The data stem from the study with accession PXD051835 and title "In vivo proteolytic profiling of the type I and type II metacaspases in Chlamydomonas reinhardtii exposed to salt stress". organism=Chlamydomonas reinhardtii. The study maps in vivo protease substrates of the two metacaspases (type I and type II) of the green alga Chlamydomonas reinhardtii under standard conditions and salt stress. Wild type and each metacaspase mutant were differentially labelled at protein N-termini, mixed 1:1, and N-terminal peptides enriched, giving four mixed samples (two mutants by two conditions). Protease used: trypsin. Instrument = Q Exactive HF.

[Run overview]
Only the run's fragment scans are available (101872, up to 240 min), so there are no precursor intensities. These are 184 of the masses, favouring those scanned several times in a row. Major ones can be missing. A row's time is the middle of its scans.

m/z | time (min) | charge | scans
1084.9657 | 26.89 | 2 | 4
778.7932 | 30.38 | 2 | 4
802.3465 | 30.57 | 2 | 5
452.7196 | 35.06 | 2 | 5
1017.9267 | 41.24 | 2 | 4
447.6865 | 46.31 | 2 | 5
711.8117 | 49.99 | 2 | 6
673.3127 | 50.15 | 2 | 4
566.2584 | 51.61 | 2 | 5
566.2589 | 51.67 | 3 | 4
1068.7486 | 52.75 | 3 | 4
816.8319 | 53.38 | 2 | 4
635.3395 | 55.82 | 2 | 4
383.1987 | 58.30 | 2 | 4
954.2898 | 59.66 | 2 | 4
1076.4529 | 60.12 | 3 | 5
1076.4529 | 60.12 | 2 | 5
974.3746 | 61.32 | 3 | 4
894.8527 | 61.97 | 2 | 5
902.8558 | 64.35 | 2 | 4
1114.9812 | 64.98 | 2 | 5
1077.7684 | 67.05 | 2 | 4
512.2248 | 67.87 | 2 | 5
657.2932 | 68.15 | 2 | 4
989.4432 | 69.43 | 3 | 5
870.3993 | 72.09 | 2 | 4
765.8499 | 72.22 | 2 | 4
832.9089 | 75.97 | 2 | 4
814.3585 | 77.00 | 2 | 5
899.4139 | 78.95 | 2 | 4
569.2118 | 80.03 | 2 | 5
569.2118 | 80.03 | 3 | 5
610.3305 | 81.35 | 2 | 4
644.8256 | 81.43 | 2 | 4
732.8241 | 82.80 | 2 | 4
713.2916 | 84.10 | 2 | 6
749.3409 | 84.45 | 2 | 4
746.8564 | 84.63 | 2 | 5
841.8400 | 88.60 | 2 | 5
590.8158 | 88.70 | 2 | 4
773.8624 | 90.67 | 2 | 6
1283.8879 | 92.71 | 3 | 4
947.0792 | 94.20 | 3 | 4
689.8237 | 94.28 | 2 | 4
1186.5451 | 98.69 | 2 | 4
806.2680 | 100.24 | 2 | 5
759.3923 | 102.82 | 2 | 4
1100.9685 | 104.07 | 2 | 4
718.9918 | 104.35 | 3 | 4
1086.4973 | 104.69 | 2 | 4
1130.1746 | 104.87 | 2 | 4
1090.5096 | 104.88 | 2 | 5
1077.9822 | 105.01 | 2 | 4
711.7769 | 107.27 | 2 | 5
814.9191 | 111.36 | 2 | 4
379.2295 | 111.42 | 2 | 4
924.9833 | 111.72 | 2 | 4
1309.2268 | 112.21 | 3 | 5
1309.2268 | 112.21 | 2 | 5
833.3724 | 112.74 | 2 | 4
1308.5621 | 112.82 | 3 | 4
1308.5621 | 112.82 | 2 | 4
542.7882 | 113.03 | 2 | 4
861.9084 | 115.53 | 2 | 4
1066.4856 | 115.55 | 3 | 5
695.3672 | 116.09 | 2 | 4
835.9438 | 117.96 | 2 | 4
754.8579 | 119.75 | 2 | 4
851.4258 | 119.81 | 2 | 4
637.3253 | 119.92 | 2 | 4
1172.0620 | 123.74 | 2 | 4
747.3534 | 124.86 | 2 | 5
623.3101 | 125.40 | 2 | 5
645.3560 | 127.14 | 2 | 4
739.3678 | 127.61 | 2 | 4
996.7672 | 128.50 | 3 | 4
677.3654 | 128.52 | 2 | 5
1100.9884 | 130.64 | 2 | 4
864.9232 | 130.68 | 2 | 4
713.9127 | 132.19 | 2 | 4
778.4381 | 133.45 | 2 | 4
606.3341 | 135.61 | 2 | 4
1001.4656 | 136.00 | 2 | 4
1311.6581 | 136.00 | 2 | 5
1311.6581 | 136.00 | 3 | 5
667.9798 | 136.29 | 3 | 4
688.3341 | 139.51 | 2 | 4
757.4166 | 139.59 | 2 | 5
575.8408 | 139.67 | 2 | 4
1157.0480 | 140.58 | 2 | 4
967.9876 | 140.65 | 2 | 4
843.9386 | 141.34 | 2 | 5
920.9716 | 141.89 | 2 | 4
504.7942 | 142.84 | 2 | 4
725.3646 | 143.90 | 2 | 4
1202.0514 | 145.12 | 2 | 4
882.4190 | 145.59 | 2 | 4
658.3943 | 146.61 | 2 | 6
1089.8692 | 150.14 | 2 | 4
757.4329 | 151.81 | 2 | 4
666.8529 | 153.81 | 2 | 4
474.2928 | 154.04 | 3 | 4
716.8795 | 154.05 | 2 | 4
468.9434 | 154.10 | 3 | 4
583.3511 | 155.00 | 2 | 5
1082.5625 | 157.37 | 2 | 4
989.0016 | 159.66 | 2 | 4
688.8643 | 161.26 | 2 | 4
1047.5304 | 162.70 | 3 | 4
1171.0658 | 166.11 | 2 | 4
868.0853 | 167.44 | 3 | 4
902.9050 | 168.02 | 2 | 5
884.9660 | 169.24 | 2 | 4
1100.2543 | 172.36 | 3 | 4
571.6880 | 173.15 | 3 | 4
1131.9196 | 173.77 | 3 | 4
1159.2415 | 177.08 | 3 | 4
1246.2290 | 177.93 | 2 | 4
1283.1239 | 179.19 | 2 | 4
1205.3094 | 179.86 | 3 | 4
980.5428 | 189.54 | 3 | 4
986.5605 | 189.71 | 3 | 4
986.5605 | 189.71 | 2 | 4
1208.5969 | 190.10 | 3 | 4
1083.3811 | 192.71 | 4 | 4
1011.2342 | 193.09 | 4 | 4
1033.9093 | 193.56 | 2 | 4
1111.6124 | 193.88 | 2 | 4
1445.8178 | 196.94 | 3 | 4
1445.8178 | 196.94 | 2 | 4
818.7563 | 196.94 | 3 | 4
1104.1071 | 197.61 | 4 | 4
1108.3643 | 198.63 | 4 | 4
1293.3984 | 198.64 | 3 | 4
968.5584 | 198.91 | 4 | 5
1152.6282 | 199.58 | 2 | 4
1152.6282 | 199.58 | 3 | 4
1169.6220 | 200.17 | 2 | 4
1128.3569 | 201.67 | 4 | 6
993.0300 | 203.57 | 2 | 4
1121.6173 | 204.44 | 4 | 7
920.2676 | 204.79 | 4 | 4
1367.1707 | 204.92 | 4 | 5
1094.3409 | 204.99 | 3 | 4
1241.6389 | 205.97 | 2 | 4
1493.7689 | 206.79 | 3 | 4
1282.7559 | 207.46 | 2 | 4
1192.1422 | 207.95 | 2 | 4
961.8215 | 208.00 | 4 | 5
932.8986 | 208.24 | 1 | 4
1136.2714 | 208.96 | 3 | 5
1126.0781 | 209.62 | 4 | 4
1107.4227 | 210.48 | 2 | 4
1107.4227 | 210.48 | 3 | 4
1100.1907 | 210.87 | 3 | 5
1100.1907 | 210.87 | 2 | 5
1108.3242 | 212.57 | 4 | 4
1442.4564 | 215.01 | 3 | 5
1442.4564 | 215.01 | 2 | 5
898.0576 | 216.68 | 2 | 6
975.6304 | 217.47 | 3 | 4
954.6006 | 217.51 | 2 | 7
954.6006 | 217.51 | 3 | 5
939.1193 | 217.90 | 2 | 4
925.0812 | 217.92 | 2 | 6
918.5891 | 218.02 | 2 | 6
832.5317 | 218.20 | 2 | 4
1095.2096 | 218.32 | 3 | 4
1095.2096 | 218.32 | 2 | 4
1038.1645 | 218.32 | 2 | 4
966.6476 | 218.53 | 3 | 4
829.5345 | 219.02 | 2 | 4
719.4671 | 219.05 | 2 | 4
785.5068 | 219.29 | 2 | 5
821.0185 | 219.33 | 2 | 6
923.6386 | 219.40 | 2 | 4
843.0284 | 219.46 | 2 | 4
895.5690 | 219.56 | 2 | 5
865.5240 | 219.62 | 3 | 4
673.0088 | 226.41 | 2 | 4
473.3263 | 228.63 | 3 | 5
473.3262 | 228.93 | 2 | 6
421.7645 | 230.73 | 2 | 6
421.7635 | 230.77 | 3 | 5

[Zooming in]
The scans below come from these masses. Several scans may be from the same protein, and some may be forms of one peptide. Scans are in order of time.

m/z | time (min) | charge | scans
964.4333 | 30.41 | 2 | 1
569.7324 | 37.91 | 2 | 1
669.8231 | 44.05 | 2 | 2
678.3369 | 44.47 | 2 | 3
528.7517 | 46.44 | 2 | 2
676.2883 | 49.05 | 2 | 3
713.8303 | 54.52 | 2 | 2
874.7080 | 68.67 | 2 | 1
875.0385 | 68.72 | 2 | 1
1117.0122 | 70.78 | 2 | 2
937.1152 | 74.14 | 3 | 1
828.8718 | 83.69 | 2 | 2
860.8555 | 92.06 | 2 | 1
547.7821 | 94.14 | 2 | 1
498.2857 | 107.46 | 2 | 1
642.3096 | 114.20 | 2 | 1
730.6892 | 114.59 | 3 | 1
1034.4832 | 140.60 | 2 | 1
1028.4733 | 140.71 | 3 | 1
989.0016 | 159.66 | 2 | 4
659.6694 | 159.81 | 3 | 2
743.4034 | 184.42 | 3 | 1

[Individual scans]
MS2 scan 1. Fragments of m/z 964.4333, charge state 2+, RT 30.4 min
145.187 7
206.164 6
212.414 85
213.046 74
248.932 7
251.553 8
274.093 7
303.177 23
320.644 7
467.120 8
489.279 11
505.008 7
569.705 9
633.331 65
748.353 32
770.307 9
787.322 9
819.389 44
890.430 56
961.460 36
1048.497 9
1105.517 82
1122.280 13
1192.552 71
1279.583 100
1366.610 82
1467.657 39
Fragment assignments:
m/z 1279.583: y15
m/z 1366.610: y16
m/z 1105.517: y13
m/z 1192.552: y14
m/z 633.331: y7
m/z 890.430: y10
m/z 819.389: y9
m/z 1467.657: y17
m/z 961.460: y11
m/z 748.353: y8
m/z 303.177: y3
m/z 489.279: y5
m/z 1048.497: y12
Top candidate: TSGTNTSSSGSAAADGSSVAGR [almost certain]

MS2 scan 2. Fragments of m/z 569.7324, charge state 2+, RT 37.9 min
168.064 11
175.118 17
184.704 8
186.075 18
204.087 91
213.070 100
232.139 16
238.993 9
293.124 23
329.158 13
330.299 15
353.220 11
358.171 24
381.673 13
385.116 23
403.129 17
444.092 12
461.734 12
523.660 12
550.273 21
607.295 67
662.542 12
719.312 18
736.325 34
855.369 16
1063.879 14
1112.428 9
Fragment assignments:
m/z 607.295: y6
m/z 736.325: y7
m/z 385.116: b4-H2O
m/z 550.273: y5
m/z 719.312: y7-NH3
m/z 403.129: b4
m/z 175.118: y1
m/z 232.139: y2
m/z 329.158: y3-NH3
Top candidate: (-17.03)-QGSM(+15.99)EGGFNGR [highly likely]

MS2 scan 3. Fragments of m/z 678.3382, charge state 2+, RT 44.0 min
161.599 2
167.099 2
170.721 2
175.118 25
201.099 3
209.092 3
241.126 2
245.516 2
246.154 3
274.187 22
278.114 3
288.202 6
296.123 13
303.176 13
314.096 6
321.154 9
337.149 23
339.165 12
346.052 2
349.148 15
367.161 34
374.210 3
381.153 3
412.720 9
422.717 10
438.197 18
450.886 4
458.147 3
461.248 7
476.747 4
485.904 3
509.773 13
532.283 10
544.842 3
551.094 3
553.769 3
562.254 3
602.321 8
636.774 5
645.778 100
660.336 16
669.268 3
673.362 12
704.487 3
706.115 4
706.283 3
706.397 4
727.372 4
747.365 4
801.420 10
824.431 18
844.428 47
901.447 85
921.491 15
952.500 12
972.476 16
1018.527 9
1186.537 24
Fragment assignments:
m/z 901.447: y11
m/z 844.428: y10
m/z 367.161: b4-NH3
m/z 175.118: y1
m/z 438.197: b5-NH3
m/z 660.336: y8
m/z 972.476: y12
m/z 296.123: b3-NH3
m/z 422.717: y10²⁺
m/z 532.283: y6
m/z 747.365: y9
m/z 209.092: b2-NH3
m/z 374.210: y4
m/z 246.154: y2
Top candidate: QPSAAGPSGASAGAAR [almost certain]

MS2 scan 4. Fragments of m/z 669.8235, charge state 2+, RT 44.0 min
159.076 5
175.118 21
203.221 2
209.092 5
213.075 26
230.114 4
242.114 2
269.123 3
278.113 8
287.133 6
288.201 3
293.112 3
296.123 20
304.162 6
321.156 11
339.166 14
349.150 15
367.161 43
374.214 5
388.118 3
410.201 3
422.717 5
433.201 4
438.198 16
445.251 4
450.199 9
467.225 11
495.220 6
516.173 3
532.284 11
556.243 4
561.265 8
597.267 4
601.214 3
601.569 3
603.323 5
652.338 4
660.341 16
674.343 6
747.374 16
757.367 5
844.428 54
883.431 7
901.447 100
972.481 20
Relative to scan 3, the neutral mass is about 17.03 Da lighter. Recurring here: that scan's y4, y6, y8, y9, y10, y10²⁺, y11 and y12.
Fragment assignments:
m/z 901.447: y11
m/z 844.428: y10
m/z 367.161: b4
m/z 175.118: y1
m/z 972.481: y12
m/z 296.123: b3
m/z 660.341: y8
m/z 438.198: b5
m/z 747.374: y9
m/z 349.150: b4-H2O
m/z 339.166: a4
m/z 532.284: y6
m/z 467.225: a6
m/z 278.113: b3-H2O
m/z 883.431: y11-H2O
m/z 287.133: internal SAAG
m/z 495.220: b6
m/z 209.092: b2
m/z 422.717: y10²⁺
m/z 374.214: y4
m/z 603.323: y7
m/z 159.076: internal SA
m/z 445.251: y5
m/z 230.114: internal SAA
m/z 410.201: a5
m/z 242.114: internal GPS
Top candidate: (-17.03)-QPSAAGPSGASAGAAR [almost certain]

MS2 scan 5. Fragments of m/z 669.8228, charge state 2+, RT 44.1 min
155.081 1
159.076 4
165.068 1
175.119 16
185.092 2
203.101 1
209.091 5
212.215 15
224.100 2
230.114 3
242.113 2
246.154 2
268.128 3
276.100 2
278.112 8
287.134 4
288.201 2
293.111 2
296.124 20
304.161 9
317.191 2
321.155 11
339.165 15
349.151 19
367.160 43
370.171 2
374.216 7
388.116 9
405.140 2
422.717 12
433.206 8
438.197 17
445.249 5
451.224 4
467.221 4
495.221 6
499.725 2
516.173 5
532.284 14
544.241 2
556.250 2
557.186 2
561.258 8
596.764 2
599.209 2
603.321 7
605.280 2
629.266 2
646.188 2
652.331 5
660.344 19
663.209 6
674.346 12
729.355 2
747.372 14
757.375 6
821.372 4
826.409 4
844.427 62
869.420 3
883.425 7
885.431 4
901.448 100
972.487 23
The same precursor as scan 4 and at about the same time. Shared peaks include scan 4's y6, y7, y8, y9, y10, y10²⁺, y11 and y12.
Fragment assignments:
m/z 901.448: y11
m/z 844.427: y10
m/z 367.160: b4
m/z 972.487: y12
m/z 296.124: b3
m/z 349.151: b4-H2O
m/z 660.344: y8
m/z 438.197: b5
m/z 175.119: y1
m/z 339.165: a4
m/z 532.284: y6
m/z 747.372: y9
m/z 422.717: y10²⁺
m/z 278.112: b3-H2O
m/z 374.216: y4
m/z 603.321: y7
m/z 495.221: b6
m/z 209.091: b2
m/z 445.249: y5
m/z 159.076: internal SA
m/z 467.221: a6
m/z 451.224: y11²⁺
m/z 826.409: y10-H2O
m/z 287.134: internal SAAG
m/z 268.128: a3
m/z 230.114: internal SAA
m/z 246.154: y2
m/z 185.092: internal PS
m/z 729.355: y9-H2O
m/z 242.113: internal GPS
m/z 224.100: internal GPS-H2O
m/z 317.191: y3
m/z 155.081: internal GP
Top candidate: (-17.03)-QPSAAGPSGASAGAAR [almost certain]

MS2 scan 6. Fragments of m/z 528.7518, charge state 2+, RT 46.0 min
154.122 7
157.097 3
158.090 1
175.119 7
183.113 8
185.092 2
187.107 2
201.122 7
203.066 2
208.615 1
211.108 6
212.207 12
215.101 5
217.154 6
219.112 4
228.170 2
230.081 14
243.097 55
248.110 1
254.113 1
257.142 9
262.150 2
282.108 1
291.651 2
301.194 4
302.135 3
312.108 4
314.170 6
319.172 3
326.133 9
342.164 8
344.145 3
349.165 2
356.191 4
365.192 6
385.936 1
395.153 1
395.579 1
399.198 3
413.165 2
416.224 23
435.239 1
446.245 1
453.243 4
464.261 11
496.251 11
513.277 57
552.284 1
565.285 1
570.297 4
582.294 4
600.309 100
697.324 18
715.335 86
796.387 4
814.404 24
Fragment assignments:
m/z 600.309: y6
m/z 715.335: y7
m/z 513.277: y5
m/z 243.097: b2
m/z 814.404: y8
m/z 416.224: y4
m/z 697.324: y7-H2O
m/z 496.251: y5-NH3
m/z 326.133: internal EVD-H2O
m/z 257.142: y5²⁺
m/z 342.164: b3
m/z 175.119: y1
m/z 314.170: a3
m/z 215.101: a2
m/z 582.294: y6-H2O
m/z 796.387: y8-H2O
m/z 302.135: internal VDS
m/z 319.172: y3
m/z 344.145: internal EVD
m/z 399.198: y4-NH3
m/z 157.097: internal SP-CO
m/z 185.092: internal SP
m/z 349.165: y7-H2O²⁺
m/z 262.150: y2
m/z 291.651: y6-H2O²⁺
m/z 203.066: internal DS
m/z 158.090: y1-NH3
Top candidate: (+42.01)-AEVDSPPGSR [almost certain]

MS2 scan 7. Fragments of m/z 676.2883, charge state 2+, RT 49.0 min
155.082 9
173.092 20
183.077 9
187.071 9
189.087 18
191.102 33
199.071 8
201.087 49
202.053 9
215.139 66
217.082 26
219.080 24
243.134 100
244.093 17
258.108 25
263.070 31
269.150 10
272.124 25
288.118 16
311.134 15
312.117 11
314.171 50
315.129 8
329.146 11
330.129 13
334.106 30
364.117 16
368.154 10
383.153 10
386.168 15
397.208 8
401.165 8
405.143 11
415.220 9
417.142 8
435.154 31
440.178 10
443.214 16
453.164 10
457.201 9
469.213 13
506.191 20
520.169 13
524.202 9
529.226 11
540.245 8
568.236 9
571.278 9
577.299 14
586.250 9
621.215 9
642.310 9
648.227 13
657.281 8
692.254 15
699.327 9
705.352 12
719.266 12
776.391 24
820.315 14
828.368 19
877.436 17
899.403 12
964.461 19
Fragment assignments:
m/z 243.134: b2
m/z 215.139: a2
m/z 314.171: b3
m/z 201.087: internal EA
m/z 191.102: y2
m/z 263.070: internal M(+15.99)D
m/z 435.154: y4-H2O
m/z 334.106: internal AM(+15.99)D
m/z 217.082: internal DT
m/z 272.124: internal AEA
m/z 258.108: internal EAG
m/z 219.080: internal AM(+15.99)
m/z 173.092: y2-H2O
m/z 506.191: y5-H2O
m/z 828.368: b9
m/z 189.087: internal DT-CO
m/z 443.214: b4
m/z 364.117: internal M(+15.99)DT
m/z 288.118: y3-H2O
m/z 692.254: y7-H2O
m/z 820.315: y9-H2O
m/z 330.129: internal EAE
m/z 899.403: b10
m/z 329.146: internal AEAG
m/z 405.143: internal GEAM(+15.99)
m/z 312.117: internal EAE-H2O
m/z 453.164: y4
m/z 187.071: internal GE
m/z 415.220: a4
m/z 524.202: y5
m/z 571.278: b6
m/z 642.310: b7
m/z 699.327: b8
m/z 183.077: internal EA-H2O
m/z 315.129: internal GAGE
m/z 401.165: internal EAEA
m/z 199.071: internal DT-H2O
Top candidate: LEAEAGAGEAM(+15.99)DTA [almost certain]

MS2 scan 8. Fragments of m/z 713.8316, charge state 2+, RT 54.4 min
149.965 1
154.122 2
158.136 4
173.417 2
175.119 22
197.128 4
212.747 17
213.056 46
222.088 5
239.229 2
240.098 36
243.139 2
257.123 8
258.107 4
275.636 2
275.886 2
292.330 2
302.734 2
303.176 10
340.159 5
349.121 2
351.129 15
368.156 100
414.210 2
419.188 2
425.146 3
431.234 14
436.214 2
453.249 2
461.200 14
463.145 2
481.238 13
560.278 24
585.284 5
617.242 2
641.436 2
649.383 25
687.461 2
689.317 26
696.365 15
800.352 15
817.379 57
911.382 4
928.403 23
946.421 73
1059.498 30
Fragment assignments:
m/z 368.156: b3
m/z 946.421: y7
m/z 817.379: y6
m/z 240.098: b2
m/z 1059.498: y8
m/z 689.317: y5
m/z 560.278: y4
m/z 928.403: y7-H2O
m/z 175.119: y1
m/z 800.352: y6-NH3
m/z 351.129: b3-NH3
m/z 431.234: y3
m/z 481.238: b4
m/z 303.176: y2
m/z 257.123: internal QQ
m/z 585.284: y9-H2O²⁺
m/z 340.159: a3
m/z 222.088: b2-H2O
m/z 258.107: internal EQ
m/z 414.210: y3-NH3
Top candidate: (-17.03)-QQQLEQEEQQR [almost certain]

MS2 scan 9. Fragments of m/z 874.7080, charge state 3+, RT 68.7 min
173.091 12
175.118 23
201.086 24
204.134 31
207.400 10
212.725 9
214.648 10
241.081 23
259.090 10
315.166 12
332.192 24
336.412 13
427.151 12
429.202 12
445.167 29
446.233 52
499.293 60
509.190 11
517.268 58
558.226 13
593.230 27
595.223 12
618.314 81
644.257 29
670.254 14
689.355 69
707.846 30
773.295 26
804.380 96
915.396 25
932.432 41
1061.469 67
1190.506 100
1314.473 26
Fragment assignments:
m/z 1190.506: y11
m/z 804.380: y8
m/z 618.314: y6
m/z 689.355: y7
m/z 1061.469: y10
m/z 517.268: y5
m/z 446.233: y4
m/z 932.432: y9
m/z 204.134: y2
m/z 445.167: b5
m/z 644.257: b8
m/z 1314.473: b14-H2O
m/z 773.295: b9
m/z 915.396: y9-NH3
m/z 201.086: internal AE
m/z 332.192: y3
m/z 241.081: internal EE-H2O
m/z 173.091: internal TA
m/z 429.202: y4-NH3
m/z 427.151: b5-H2O
m/z 315.166: y3-NH3
m/z 259.090: internal EE
Top candidate: SGQGDAGAEEETAEVEEQDATANQGK as its M+1 isotope [almost certain]

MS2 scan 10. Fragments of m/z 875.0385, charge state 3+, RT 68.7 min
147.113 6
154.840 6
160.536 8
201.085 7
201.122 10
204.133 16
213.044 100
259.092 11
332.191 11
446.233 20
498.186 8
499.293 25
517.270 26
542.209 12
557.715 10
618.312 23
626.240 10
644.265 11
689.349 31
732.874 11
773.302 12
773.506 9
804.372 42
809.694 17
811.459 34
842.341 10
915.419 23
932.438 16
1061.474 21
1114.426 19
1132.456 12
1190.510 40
Fragment assignments:
m/z 804.372: y8
m/z 1190.510: y11
m/z 689.349: y7
m/z 517.270: y5
m/z 618.312: y6
m/z 915.419: y9-NH3
m/z 1061.474: y10
m/z 446.233: y4
m/z 1114.426: b12-H2O
m/z 204.133: y2
m/z 932.438: y9
m/z 1132.456: b12
m/z 773.302: b9
m/z 644.265: b8
m/z 332.191: y3
m/z 259.092: internal EE
m/z 626.240: b8-H2O
m/z 498.186: b6-H2O
m/z 201.085: internal AE
m/z 147.113: y1
Top candidate: SGQGDAGAEEETAEVEEQDATANQGK as its M+2 isotope [almost certain]

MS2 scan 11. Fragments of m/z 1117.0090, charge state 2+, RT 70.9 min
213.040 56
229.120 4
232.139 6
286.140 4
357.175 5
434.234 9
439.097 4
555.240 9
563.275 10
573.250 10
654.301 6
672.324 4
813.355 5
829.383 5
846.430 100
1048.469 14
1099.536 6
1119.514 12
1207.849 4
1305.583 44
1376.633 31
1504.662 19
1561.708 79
Fragment assignments:
m/z 846.430: y8
m/z 1561.708: y17
m/z 1305.583: y13
m/z 1376.633: y14
m/z 1504.662: y16
m/z 1119.514: y11
m/z 563.275: y5
m/z 573.250: b6
m/z 555.240: b6-H2O
m/z 434.234: y4
m/z 232.139: y2
m/z 654.301: b7-H2O
m/z 357.175: b4
m/z 286.140: b3
m/z 672.324: b7
m/z 229.120: b2
Top candidate: VEGATDVGGAAGEASDPSVETTGR [almost certain]

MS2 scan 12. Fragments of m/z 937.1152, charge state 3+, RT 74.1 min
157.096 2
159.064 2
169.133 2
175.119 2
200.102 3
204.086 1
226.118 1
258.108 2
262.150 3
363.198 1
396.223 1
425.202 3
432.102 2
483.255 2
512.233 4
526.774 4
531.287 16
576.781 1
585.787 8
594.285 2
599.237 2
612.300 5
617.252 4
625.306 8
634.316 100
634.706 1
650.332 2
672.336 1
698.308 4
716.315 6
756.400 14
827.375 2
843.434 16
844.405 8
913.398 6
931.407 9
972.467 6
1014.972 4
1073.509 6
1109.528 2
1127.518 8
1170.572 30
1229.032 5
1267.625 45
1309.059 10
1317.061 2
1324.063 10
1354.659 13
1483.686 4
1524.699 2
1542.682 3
Fragment assignments:
m/z 634.316: y12²⁺
m/z 1267.625: y12
m/z 1170.572: y11
m/z 531.287: y5
m/z 843.434: y8
m/z 756.400: y7
m/z 1354.659: y13
m/z 931.407: b10
m/z 625.306: y12-H2O²⁺
m/z 1127.518: b12
m/z 585.787: y11²⁺
m/z 716.315: b8
m/z 913.398: b10-H2O
m/z 972.467: y9
m/z 1073.509: y10
m/z 612.300: internal PVAQES
m/z 617.252: b7
m/z 512.233: internal PPTES
m/z 1483.686: y14
m/z 698.308: b8-H2O
m/z 1542.682: b16
m/z 262.150: y2
m/z 425.202: internal PPTE
m/z 200.102: internal AQ
m/z 175.119: y1
m/z 1109.528: b12-H2O
m/z 258.108: internal EQ
m/z 599.237: b7-H2O
m/z 1524.699: b16-H2O
m/z 226.118: internal PQ
m/z 396.223: internal PVAQ
m/z 363.198: y3
m/z 576.781: y11-H2O²⁺
Top candidate: AGSSGEQVQSPVAQESPPTESPQPATSR [almost certain]

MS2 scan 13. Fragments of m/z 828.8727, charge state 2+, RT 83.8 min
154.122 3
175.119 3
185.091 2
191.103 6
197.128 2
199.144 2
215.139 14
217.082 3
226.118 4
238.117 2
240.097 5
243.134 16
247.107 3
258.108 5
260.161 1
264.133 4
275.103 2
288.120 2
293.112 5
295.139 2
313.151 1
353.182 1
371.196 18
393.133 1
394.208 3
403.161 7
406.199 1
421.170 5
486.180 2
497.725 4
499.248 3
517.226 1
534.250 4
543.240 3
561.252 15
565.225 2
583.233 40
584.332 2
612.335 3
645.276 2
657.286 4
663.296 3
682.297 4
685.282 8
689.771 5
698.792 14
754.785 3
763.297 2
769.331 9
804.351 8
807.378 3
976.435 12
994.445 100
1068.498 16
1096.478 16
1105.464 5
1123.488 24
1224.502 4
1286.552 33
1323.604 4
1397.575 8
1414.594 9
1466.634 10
Fragment assignments:
m/z 994.445: y10
m/z 583.233: y6
m/z 1286.552: y12
m/z 1123.488: y11
m/z 371.196: b3
m/z 243.134: b2
m/z 215.139: a2
m/z 976.435: y10-H2O
m/z 1466.634: b13
m/z 769.331: y8
m/z 1414.594: y13
m/z 1397.575: y13-NH3
m/z 403.161: internal EQY-H2O
m/z 191.103: y2
m/z 1105.464: y11-H2O
m/z 421.170: internal EQY
m/z 240.097: internal EQ-H2O
m/z 293.112: internal YE
m/z 258.108: internal EQ
m/z 534.250: b4
m/z 226.118: internal PQ
m/z 682.297: y7
m/z 663.296: b5
m/z 295.139: internal PQS-H2O
m/z 486.180: y5
m/z 197.128: internal VP
m/z 565.225: y6-H2O
m/z 275.103: internal YE-H2O
m/z 185.091: internal PS
m/z 313.151: internal PQS
m/z 353.182: b3-H2O
m/z 517.226: b4-NH3
Top candidate: LEQYEPQSVPSADTA + a sodium ion in place of a proton (+21.982 Da) (site open) [highly likely]

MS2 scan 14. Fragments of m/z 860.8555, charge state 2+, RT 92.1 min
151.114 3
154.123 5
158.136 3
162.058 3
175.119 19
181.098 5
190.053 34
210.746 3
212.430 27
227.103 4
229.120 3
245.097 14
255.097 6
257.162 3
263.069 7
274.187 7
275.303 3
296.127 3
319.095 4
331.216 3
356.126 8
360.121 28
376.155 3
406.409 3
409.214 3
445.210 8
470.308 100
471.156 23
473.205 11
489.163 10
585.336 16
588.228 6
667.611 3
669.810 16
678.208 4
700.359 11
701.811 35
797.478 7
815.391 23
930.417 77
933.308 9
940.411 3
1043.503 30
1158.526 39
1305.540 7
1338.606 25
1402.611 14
Fragment assignments:
m/z 470.308: y4
m/z 930.417: y8
m/z 1158.526: y10
m/z 701.811: y12²⁺
m/z 190.053: b1
m/z 1043.503: y9
m/z 360.121: internal PM(+15.99)D
m/z 1338.606: y12-CH4SO
m/z 815.391: y7
m/z 175.119: y1
m/z 669.810: y12-CH4SO²⁺
m/z 585.336: y5
m/z 245.097: internal PM(+15.99)
m/z 1402.611: y12
m/z 700.359: y6
m/z 473.205: internal PM(+15.99)DI
m/z 489.163: internal EPM(+15.99)D
m/z 274.187: y2
m/z 263.069: internal M(+15.99)D
m/z 255.097: b2-CH4SO
m/z 319.095: b2
m/z 227.103: internal EP
m/z 678.208: b5
m/z 376.155: internal M(+15.99)DI
m/z 162.058: a1
m/z 229.120: internal DI
m/z 257.162: y2-NH3
Top candidate: (+42.01)-M(+15.99)EPM(+15.99)DIDDDDPVVR [almost certain]

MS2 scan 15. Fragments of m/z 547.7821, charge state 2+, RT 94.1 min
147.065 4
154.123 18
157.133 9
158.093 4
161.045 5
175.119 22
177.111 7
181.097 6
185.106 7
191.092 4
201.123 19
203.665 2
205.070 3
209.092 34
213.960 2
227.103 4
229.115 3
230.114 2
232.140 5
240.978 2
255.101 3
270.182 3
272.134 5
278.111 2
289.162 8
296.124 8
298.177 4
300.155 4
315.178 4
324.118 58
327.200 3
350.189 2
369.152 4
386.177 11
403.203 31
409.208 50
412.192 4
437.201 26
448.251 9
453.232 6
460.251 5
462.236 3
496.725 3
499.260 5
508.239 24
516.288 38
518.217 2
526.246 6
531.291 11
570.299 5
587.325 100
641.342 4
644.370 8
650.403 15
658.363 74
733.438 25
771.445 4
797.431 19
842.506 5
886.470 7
Fragment assignments:
m/z 587.325: y5
m/z 658.363: y6
m/z 324.118: b3
m/z 409.208: a4
m/z 516.288: y4
m/z 209.092: b2
m/z 403.203: y3
m/z 437.201: b4
m/z 508.239: b5
m/z 175.119: y1
m/z 386.177: y3-NH3
m/z 289.162: y2
m/z 296.124: a3
m/z 886.470: y8
m/z 181.097: a2
m/z 570.299: y5-NH3
m/z 272.134: y2-NH3
m/z 499.260: y4-NH3
m/z 158.093: y1-NH3
m/z 771.445: y7
m/z 300.155: internal DLA
m/z 641.342: y6-NH3
Top candidate: (-17.03)-QPDLAAINNR [almost certain]

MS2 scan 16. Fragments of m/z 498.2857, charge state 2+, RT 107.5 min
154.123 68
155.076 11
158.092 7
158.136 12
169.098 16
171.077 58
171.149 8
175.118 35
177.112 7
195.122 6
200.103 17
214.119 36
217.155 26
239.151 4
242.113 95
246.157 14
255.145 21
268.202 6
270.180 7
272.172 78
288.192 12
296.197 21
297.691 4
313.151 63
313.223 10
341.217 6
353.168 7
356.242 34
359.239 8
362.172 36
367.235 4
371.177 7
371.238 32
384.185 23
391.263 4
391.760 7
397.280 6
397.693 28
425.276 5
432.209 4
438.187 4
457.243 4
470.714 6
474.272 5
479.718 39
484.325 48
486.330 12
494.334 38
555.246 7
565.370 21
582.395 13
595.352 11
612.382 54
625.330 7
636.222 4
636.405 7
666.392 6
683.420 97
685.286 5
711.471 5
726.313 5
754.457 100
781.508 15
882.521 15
Fragment assignments:
m/z 754.457: y7
m/z 683.420: y6
m/z 242.113: b3
m/z 272.172: y2
m/z 313.151: b4
m/z 171.077: b2
m/z 612.382: y5
m/z 484.325: y4
m/z 214.119: a3
m/z 175.118: y1
m/z 371.238: y3
m/z 384.185: b5
m/z 255.145: y2-NH3
m/z 200.103: internal AQ
m/z 882.521: y9
m/z 595.352: y5-NH3
m/z 158.092: y1-NH3
m/z 625.330: b7
m/z 666.392: y6-NH3
m/z 341.217: internal QLV
Top candidate: (+42.01)-AGAAAQLVPR [almost certain]

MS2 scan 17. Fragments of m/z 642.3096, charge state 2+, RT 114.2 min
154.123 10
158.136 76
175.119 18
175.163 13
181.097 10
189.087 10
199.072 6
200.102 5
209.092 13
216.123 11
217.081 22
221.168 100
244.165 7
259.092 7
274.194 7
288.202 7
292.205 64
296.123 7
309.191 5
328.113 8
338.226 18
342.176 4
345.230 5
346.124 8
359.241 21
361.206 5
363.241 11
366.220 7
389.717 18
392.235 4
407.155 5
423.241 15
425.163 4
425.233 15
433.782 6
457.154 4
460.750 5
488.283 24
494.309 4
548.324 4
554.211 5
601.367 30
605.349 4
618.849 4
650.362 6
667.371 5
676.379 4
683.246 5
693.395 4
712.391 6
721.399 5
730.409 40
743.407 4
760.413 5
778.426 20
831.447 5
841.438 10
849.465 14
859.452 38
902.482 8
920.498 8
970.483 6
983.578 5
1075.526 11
Fragment assignments:
m/z 730.409: y6
m/z 859.452: y7
m/z 601.367: y5
m/z 488.283: y4
m/z 359.241: y3
m/z 175.119: y1
m/z 209.092: b2
m/z 1075.526: y9
m/z 841.438: y7-H2O
m/z 181.097: a2
m/z 346.124: internal SEE
m/z 328.113: internal SEE-H2O
m/z 288.202: y2
m/z 296.123: b3
m/z 970.483: y8-H2O
m/z 407.155: b4-H2O
m/z 683.246: b6
m/z 554.211: b5
m/z 425.163: b4
Top candidate: (-17.03)-QPSEEELEALR [almost certain]

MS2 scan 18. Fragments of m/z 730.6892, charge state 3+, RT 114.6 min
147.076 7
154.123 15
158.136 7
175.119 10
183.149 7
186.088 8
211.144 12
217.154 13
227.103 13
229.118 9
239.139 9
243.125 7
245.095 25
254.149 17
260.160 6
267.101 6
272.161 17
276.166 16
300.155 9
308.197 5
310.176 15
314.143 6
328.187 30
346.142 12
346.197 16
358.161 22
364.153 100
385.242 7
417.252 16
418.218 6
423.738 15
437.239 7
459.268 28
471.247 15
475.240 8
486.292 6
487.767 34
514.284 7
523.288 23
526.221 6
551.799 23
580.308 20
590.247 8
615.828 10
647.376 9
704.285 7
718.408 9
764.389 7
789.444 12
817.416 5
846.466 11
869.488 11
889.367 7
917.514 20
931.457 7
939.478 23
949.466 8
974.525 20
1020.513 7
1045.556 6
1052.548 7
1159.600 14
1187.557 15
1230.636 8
Fragment assignments:
m/z 364.153: y3
m/z 974.525: b11
m/z 917.514: b10
m/z 1159.600: b14
m/z 346.142: y3-H2O
m/z 789.444: b8
m/z 211.144: b2
m/z 846.466: b9
m/z 647.376: b6
m/z 718.408: b7
m/z 300.155: y3-CH4SO
m/z 186.088: internal GAG
m/z 1230.636: b15
m/z 590.247: y5
m/z 437.239: internal PPLE
m/z 704.285: y7
m/z 183.149: a2
m/z 889.367: y10
m/z 267.101: y2
m/z 1045.556: b12
m/z 308.197: b3
Top candidate: PLPPLEAAGAGAGGAAGGAGGPEPM(+15.99)T [almost certain]

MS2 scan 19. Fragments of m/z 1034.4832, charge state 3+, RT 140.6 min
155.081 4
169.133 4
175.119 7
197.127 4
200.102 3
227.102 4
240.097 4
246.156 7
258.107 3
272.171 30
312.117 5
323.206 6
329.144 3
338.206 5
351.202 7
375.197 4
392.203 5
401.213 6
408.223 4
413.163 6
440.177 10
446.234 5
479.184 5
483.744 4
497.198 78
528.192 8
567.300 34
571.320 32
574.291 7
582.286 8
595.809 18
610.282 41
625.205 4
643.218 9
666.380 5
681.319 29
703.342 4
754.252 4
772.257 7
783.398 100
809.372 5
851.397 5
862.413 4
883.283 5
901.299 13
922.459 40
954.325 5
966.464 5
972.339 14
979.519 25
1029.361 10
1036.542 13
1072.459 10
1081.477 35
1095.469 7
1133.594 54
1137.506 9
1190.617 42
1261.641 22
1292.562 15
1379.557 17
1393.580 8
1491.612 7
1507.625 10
Fragment assignments:
m/z 783.398: y7
m/z 497.198: b5-NH3
m/z 1133.594: y11
m/z 1190.617: y12
m/z 610.282: b6-NH3
m/z 922.459: b9-NH3
m/z 1081.477: y21²⁺
m/z 567.300: y11²⁺
m/z 571.320: y5
m/z 272.171: y2
m/z 681.319: b7-NH3
m/z 979.519: y9
m/z 1261.641: y13
m/z 595.809: y12²⁺
m/z 1036.542: b10
m/z 440.177: b4-NH3
m/z 643.218: internal PEGEDD
m/z 528.192: internal PEGED
m/z 175.119: y1
m/z 351.202: internal PGPV
m/z 413.163: internal PEGE
m/z 401.213: y3
m/z 809.372: b8-NH3
m/z 312.117: b3-NH3
m/z 392.203: y7²⁺
m/z 227.102: internal PE
m/z 240.097: internal EQ-H2O
m/z 169.133: internal PV-CO
m/z 197.127: internal PV
m/z 155.081: internal GP
m/z 329.144: b3
m/z 258.107: internal EQ
m/z 200.102: b2
Top candidate: QAEQGLAQLPEGEDDEEAGPGPVPDGLEPR as its M+1 isotope [more likely than not] / QAEQGLAQ(+0.98)LPEGEDDEEAGPGPVPDGLEPR [less likely] / Q(+0.98)AEQGLAQLPEGEDDEEAGPGPVPDGLEPR [less likely] / QAEQ(+0.98)GLAQLPEGEDDEEAGPGPVPDGLEPR [less likely]
The extra dalton could be deamidation or an isotope peak.

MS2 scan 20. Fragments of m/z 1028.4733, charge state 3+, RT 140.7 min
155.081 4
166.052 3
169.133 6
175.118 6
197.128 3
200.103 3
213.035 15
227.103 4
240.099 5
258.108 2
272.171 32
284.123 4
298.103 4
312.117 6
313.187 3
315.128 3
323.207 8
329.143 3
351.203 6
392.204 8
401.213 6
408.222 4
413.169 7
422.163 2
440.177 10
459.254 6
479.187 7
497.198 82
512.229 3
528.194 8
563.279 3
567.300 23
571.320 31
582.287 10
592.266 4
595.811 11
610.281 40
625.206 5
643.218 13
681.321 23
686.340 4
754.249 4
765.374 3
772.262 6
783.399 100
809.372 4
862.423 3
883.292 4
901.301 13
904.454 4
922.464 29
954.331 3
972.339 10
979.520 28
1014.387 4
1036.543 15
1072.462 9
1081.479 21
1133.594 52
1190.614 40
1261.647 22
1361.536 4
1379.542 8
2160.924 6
Fragment assignments:
m/z 783.399: y7
m/z 497.198: b5
m/z 1133.594: y11
m/z 1190.614: y12
m/z 610.281: b6
m/z 272.171: y2
m/z 571.320: y5
m/z 922.464: b9
m/z 979.520: y9
m/z 567.300: y11²⁺
m/z 681.321: b7
m/z 1261.647: y13
m/z 1081.479: y21²⁺
m/z 1036.543: y10
m/z 643.218: internal PEGEDD
m/z 595.811: y12²⁺
m/z 440.177: b4
m/z 582.287: a6
m/z 392.204: y7²⁺
m/z 528.194: internal PEGED
m/z 413.169: internal PEGE
m/z 479.187: b5-H2O
m/z 312.117: b3
m/z 169.133: internal PV-CO
m/z 401.213: y3
m/z 351.203: internal PGPV
m/z 175.118: y1
m/z 240.099: internal EQ-H2O
m/z 227.103: internal PE
m/z 155.081: a2
m/z 284.123: a3
m/z 809.372: b8
m/z 686.340: y6
m/z 592.266: b6-H2O
m/z 904.454: b9-H2O
m/z 315.128: internal EQG
m/z 329.143: internal AEQ
m/z 200.103: internal AQ
m/z 313.187: internal LAQ
m/z 166.052: b2-NH3
m/z 563.279: internal PGPVPD
m/z 197.128: internal PV
m/z 422.163: b4-H2O
m/z 258.108: internal EQ
Top candidate: (-17.03)-QAEQGLAQLPEGEDDEEAGPGPVPDGLEPR [almost certain]

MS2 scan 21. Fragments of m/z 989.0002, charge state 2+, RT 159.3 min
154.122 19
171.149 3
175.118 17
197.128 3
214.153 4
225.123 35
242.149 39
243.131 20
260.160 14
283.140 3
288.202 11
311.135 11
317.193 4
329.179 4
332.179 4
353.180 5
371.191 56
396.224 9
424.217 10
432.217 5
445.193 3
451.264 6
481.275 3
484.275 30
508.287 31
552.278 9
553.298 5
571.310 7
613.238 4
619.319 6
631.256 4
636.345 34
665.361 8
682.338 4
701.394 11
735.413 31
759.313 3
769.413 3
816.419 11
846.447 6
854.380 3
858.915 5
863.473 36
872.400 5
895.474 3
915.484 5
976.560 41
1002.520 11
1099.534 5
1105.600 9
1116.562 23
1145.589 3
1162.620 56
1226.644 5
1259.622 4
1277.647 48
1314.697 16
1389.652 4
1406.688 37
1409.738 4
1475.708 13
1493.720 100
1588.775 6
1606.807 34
Fragment assignments:
m/z 1493.720: y13
m/z 371.191: b3
m/z 1162.620: y10
m/z 1277.647: y11
m/z 976.560: y8
m/z 242.149: internal IQ
m/z 1406.688: y12
m/z 863.473: y7
m/z 225.123: b2-H2O
m/z 1606.807: y14
m/z 636.345: y5
m/z 735.413: y6
m/z 508.287: y4
m/z 484.275: b4
m/z 243.131: b2
m/z 175.118: y1
m/z 1475.708: y13-H2O
m/z 288.202: y2
m/z 1105.600: y9
m/z 571.310: b5
m/z 619.319: y5-NH3
m/z 846.447: y7-NH3
m/z 451.264: y3
m/z 353.180: b3-H2O
m/z 553.298: y9²⁺
m/z 872.400: b8
m/z 1389.652: y12-NH3
m/z 214.153: internal IQ-CO
m/z 682.338: b6-H2O
m/z 329.179: internal QLS
m/z 1145.589: y10-NH3
m/z 854.380: b8-H2O
m/z 445.193: internal LSED
Top candidate: (+42.01)-SIQLSEDGELQVQGYLR [almost certain]

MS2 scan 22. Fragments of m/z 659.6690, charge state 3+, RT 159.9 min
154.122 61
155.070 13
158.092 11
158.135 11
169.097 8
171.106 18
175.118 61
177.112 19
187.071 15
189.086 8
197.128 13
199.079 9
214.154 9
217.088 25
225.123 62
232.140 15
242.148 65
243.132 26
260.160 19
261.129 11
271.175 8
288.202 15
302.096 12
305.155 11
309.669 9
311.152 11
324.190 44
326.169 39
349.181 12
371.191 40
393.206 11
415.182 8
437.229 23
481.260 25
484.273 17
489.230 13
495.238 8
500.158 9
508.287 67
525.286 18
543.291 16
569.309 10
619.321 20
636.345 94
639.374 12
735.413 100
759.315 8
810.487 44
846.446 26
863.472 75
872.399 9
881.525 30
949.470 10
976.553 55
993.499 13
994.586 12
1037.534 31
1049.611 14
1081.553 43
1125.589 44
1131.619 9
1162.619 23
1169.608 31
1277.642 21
Same neutral mass as scan 21, at another charge. The peaks in common include that scan's y2, y4, y5, y6, y7, y8, y10 and y11.
Fragment assignments:
m/z 735.413: y6
m/z 636.345: y5
m/z 863.472: y7
m/z 508.287: y4
m/z 242.148: internal IQ
m/z 225.123: b2-H2O
m/z 175.118: y1
m/z 976.553: y8
m/z 371.191: b3
m/z 243.132: b2
m/z 846.446: y7-NH3
m/z 1162.619: y10
m/z 1277.642: y11
m/z 619.321: y5-NH3
m/z 484.273: b4
m/z 187.071: internal GE
m/z 288.202: y2
m/z 302.096: internal EDG
m/z 158.092: y1-NH3
m/z 214.154: internal IQ-CO
m/z 872.399: b8
m/z 415.182: internal DGEL
m/z 271.175: y2-NH3
Top candidate: (+42.01)-SIQLSEDGELQVQGYLR [almost certain]

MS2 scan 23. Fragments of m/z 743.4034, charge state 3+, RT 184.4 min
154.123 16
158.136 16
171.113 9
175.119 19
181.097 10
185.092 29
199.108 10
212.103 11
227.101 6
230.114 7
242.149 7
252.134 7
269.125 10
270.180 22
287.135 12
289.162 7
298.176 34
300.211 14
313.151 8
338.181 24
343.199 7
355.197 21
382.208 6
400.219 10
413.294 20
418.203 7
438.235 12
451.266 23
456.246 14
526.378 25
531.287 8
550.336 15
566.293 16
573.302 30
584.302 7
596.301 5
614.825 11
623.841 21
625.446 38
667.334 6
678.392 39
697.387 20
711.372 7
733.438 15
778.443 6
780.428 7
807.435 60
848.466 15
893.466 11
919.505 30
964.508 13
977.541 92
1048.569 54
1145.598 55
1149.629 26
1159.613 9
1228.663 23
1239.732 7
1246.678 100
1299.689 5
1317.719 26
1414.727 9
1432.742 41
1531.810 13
Fragment assignments:
m/z 1246.678: y11
m/z 977.541: y8
m/z 807.435: y6
m/z 1048.569: y9
m/z 1432.742: y13
m/z 678.392: y5
m/z 298.176: b3
m/z 185.092: b2
m/z 1317.719: y12
m/z 1149.629: y10
m/z 338.181: y2
m/z 1228.663: y11-H2O
m/z 451.266: y3
m/z 270.180: a3
m/z 623.841: y11²⁺
m/z 355.197: b4
m/z 697.387: b7
m/z 175.119: y1
m/z 566.293: b6-H2O
m/z 550.336: y4
m/z 456.246: b5
m/z 964.508: b10-H2O
m/z 1531.810: y14
m/z 438.235: b5-H2O
m/z 287.135: internal GTQ
m/z 893.466: b9-H2O
m/z 212.103: internal TQ-H2O
m/z 400.219: internal LGTQ
m/z 181.097: internal PT-H2O
m/z 269.125: internal GTQ-H2O
m/z 199.108: internal PT
m/z 171.113: internal LG
m/z 1414.727: y13-H2O
m/z 230.114: internal TQ
m/z 584.302: b6
m/z 343.199: internal TQL
m/z 242.149: internal QL
m/z 778.443: b8-H2O
Top candidate: (+42.01)-AALGTQLVDAPTAGLEQVLYR [almost certain]

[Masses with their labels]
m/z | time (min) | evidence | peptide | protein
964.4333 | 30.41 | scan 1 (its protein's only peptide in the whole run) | TSGTNTSSSGSAAADGSSVAGR | MATH domain-containing protein (A0A2K3D1U9) (rests on one peptide)
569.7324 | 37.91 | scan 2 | (-17.03)-QGSM(+15.99)EGGFNGR | Protein farnesyltransferase subunit beta (A0A2K3CXC6)
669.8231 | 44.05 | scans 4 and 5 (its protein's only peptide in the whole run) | (-17.03)-QPSAAGPSGASAGAAR | Uncharacterized protein (A0A2K3DS37) (rests on one peptide)
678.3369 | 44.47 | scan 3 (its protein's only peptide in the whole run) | QPSAAGPSGASAGAAR | Uncharacterized protein (A0A2K3DS37) (rests on one peptide)
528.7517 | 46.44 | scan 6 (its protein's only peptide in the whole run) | (+42.01)-AEVDSPPGSR | RRM domain-containing protein (A0A2K3D6P2) (rests on one peptide)
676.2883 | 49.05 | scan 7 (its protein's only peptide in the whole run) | LEAEAGAGEAM(+15.99)DTA | TATA-binding protein interacting (TIP20) domain-containing protein (A0A2K3DXH4) (rests on one peptide)
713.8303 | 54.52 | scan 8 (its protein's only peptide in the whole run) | (-17.03)-QQQLEQEEQQR | Tubulin--tyrosine ligase-like protein 5 (A0A2K3DV48) (rests on one peptide)
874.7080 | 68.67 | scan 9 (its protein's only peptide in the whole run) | SGQGDAGAEEETAEVEEQDATANQGK as its M+1 isotope | Uncharacterized protein (A8J9J7) (rests on one peptide)
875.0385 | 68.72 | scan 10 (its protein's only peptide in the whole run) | SGQGDAGAEEETAEVEEQDATANQGK as its M+2 isotope | Uncharacterized protein (A8J9J7) (rests on one peptide)
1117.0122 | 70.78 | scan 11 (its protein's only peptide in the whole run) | VEGATDVGGAAGEASDPSVETTGR | Uncharacterized protein (A8JBE3) (rests on one peptide)
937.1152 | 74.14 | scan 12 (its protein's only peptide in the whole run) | AGSSGEQVQSPVAQESPPTESPQPATSR | Uncharacterized protein (A8J0V9) (rests on one peptide)
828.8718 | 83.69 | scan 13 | LEQYEPQSVPSADTA and a sodium ion in place of a proton (+21.982 Da), position not fixed by the fragments | Leucine zipper transcription factor-like protein 1 (D5LAZ0)
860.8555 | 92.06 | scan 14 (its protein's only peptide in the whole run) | (+42.01)-M(+15.99)EPM(+15.99)DIDDDDPVVR | Uncharacterized protein (A0A2K3DBE4) (rests on one peptide)
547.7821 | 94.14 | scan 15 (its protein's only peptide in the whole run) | (-17.03)-QPDLAAINNR | Glycoside hydrolase family 42 N-terminal domain-containing protein (A0A2K3DMI9) (rests on one peptide)
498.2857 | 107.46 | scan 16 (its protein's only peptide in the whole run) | (+42.01)-AGAAAQLVPR | Uncharacterized protein (A0A2K3DRZ9) (rests on one peptide)
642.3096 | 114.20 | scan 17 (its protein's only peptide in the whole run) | (-17.03)-QPSEEELEALR | NAD(P)H dehydrogenase (quinone) (A0A2K3DBJ3) (rests on one peptide)
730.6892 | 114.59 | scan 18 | PLPPLEAAGAGAGGAAGGAGGPEPM(+15.99)T | Protein farnesyltransferase subunit beta (A0A2K3CXC6)
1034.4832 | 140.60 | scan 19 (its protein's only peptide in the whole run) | QAEQGLAQLPEGEDDEEAGPGPVPDGLEPR as its M+1 isotope (uncertain) | Bystin (A0A2K3E8G9) (rests on one peptide)
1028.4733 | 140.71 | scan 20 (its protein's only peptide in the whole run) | (-17.03)-QAEQGLAQLPEGEDDEEAGPGPVPDGLEPR | Bystin (A0A2K3E8G9) (rests on one peptide)
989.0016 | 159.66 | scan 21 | (+42.01)-SIQLSEDGELQVQGYLR | Leucine zipper transcription factor-like protein 1 (D5LAZ0)
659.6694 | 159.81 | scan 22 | (+42.01)-SIQLSEDGELQVQGYLR | Leucine zipper transcription factor-like protein 1 (D5LAZ0)
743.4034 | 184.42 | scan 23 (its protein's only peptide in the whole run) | (+42.01)-AALGTQLVDAPTAGLEQVLYR | Dynamin-related GTPase (A0A2K3E0G2) (rests on one peptide)

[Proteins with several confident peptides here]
- Scans 2 and 18: 2 peptides of Protein farnesyltransferase subunit beta (CHLRE_14g612500v5, A0A2K3CXC6). These scans cover residues 262-272 and 542-567 of its 567 residues.
- Scans 13, 21 and 22: 2 peptides of Leucine zipper transcription factor-like protein 1 (182390m, D5LAZ0). These scans cover residues 2-18 and 312-326 of its 326 residues.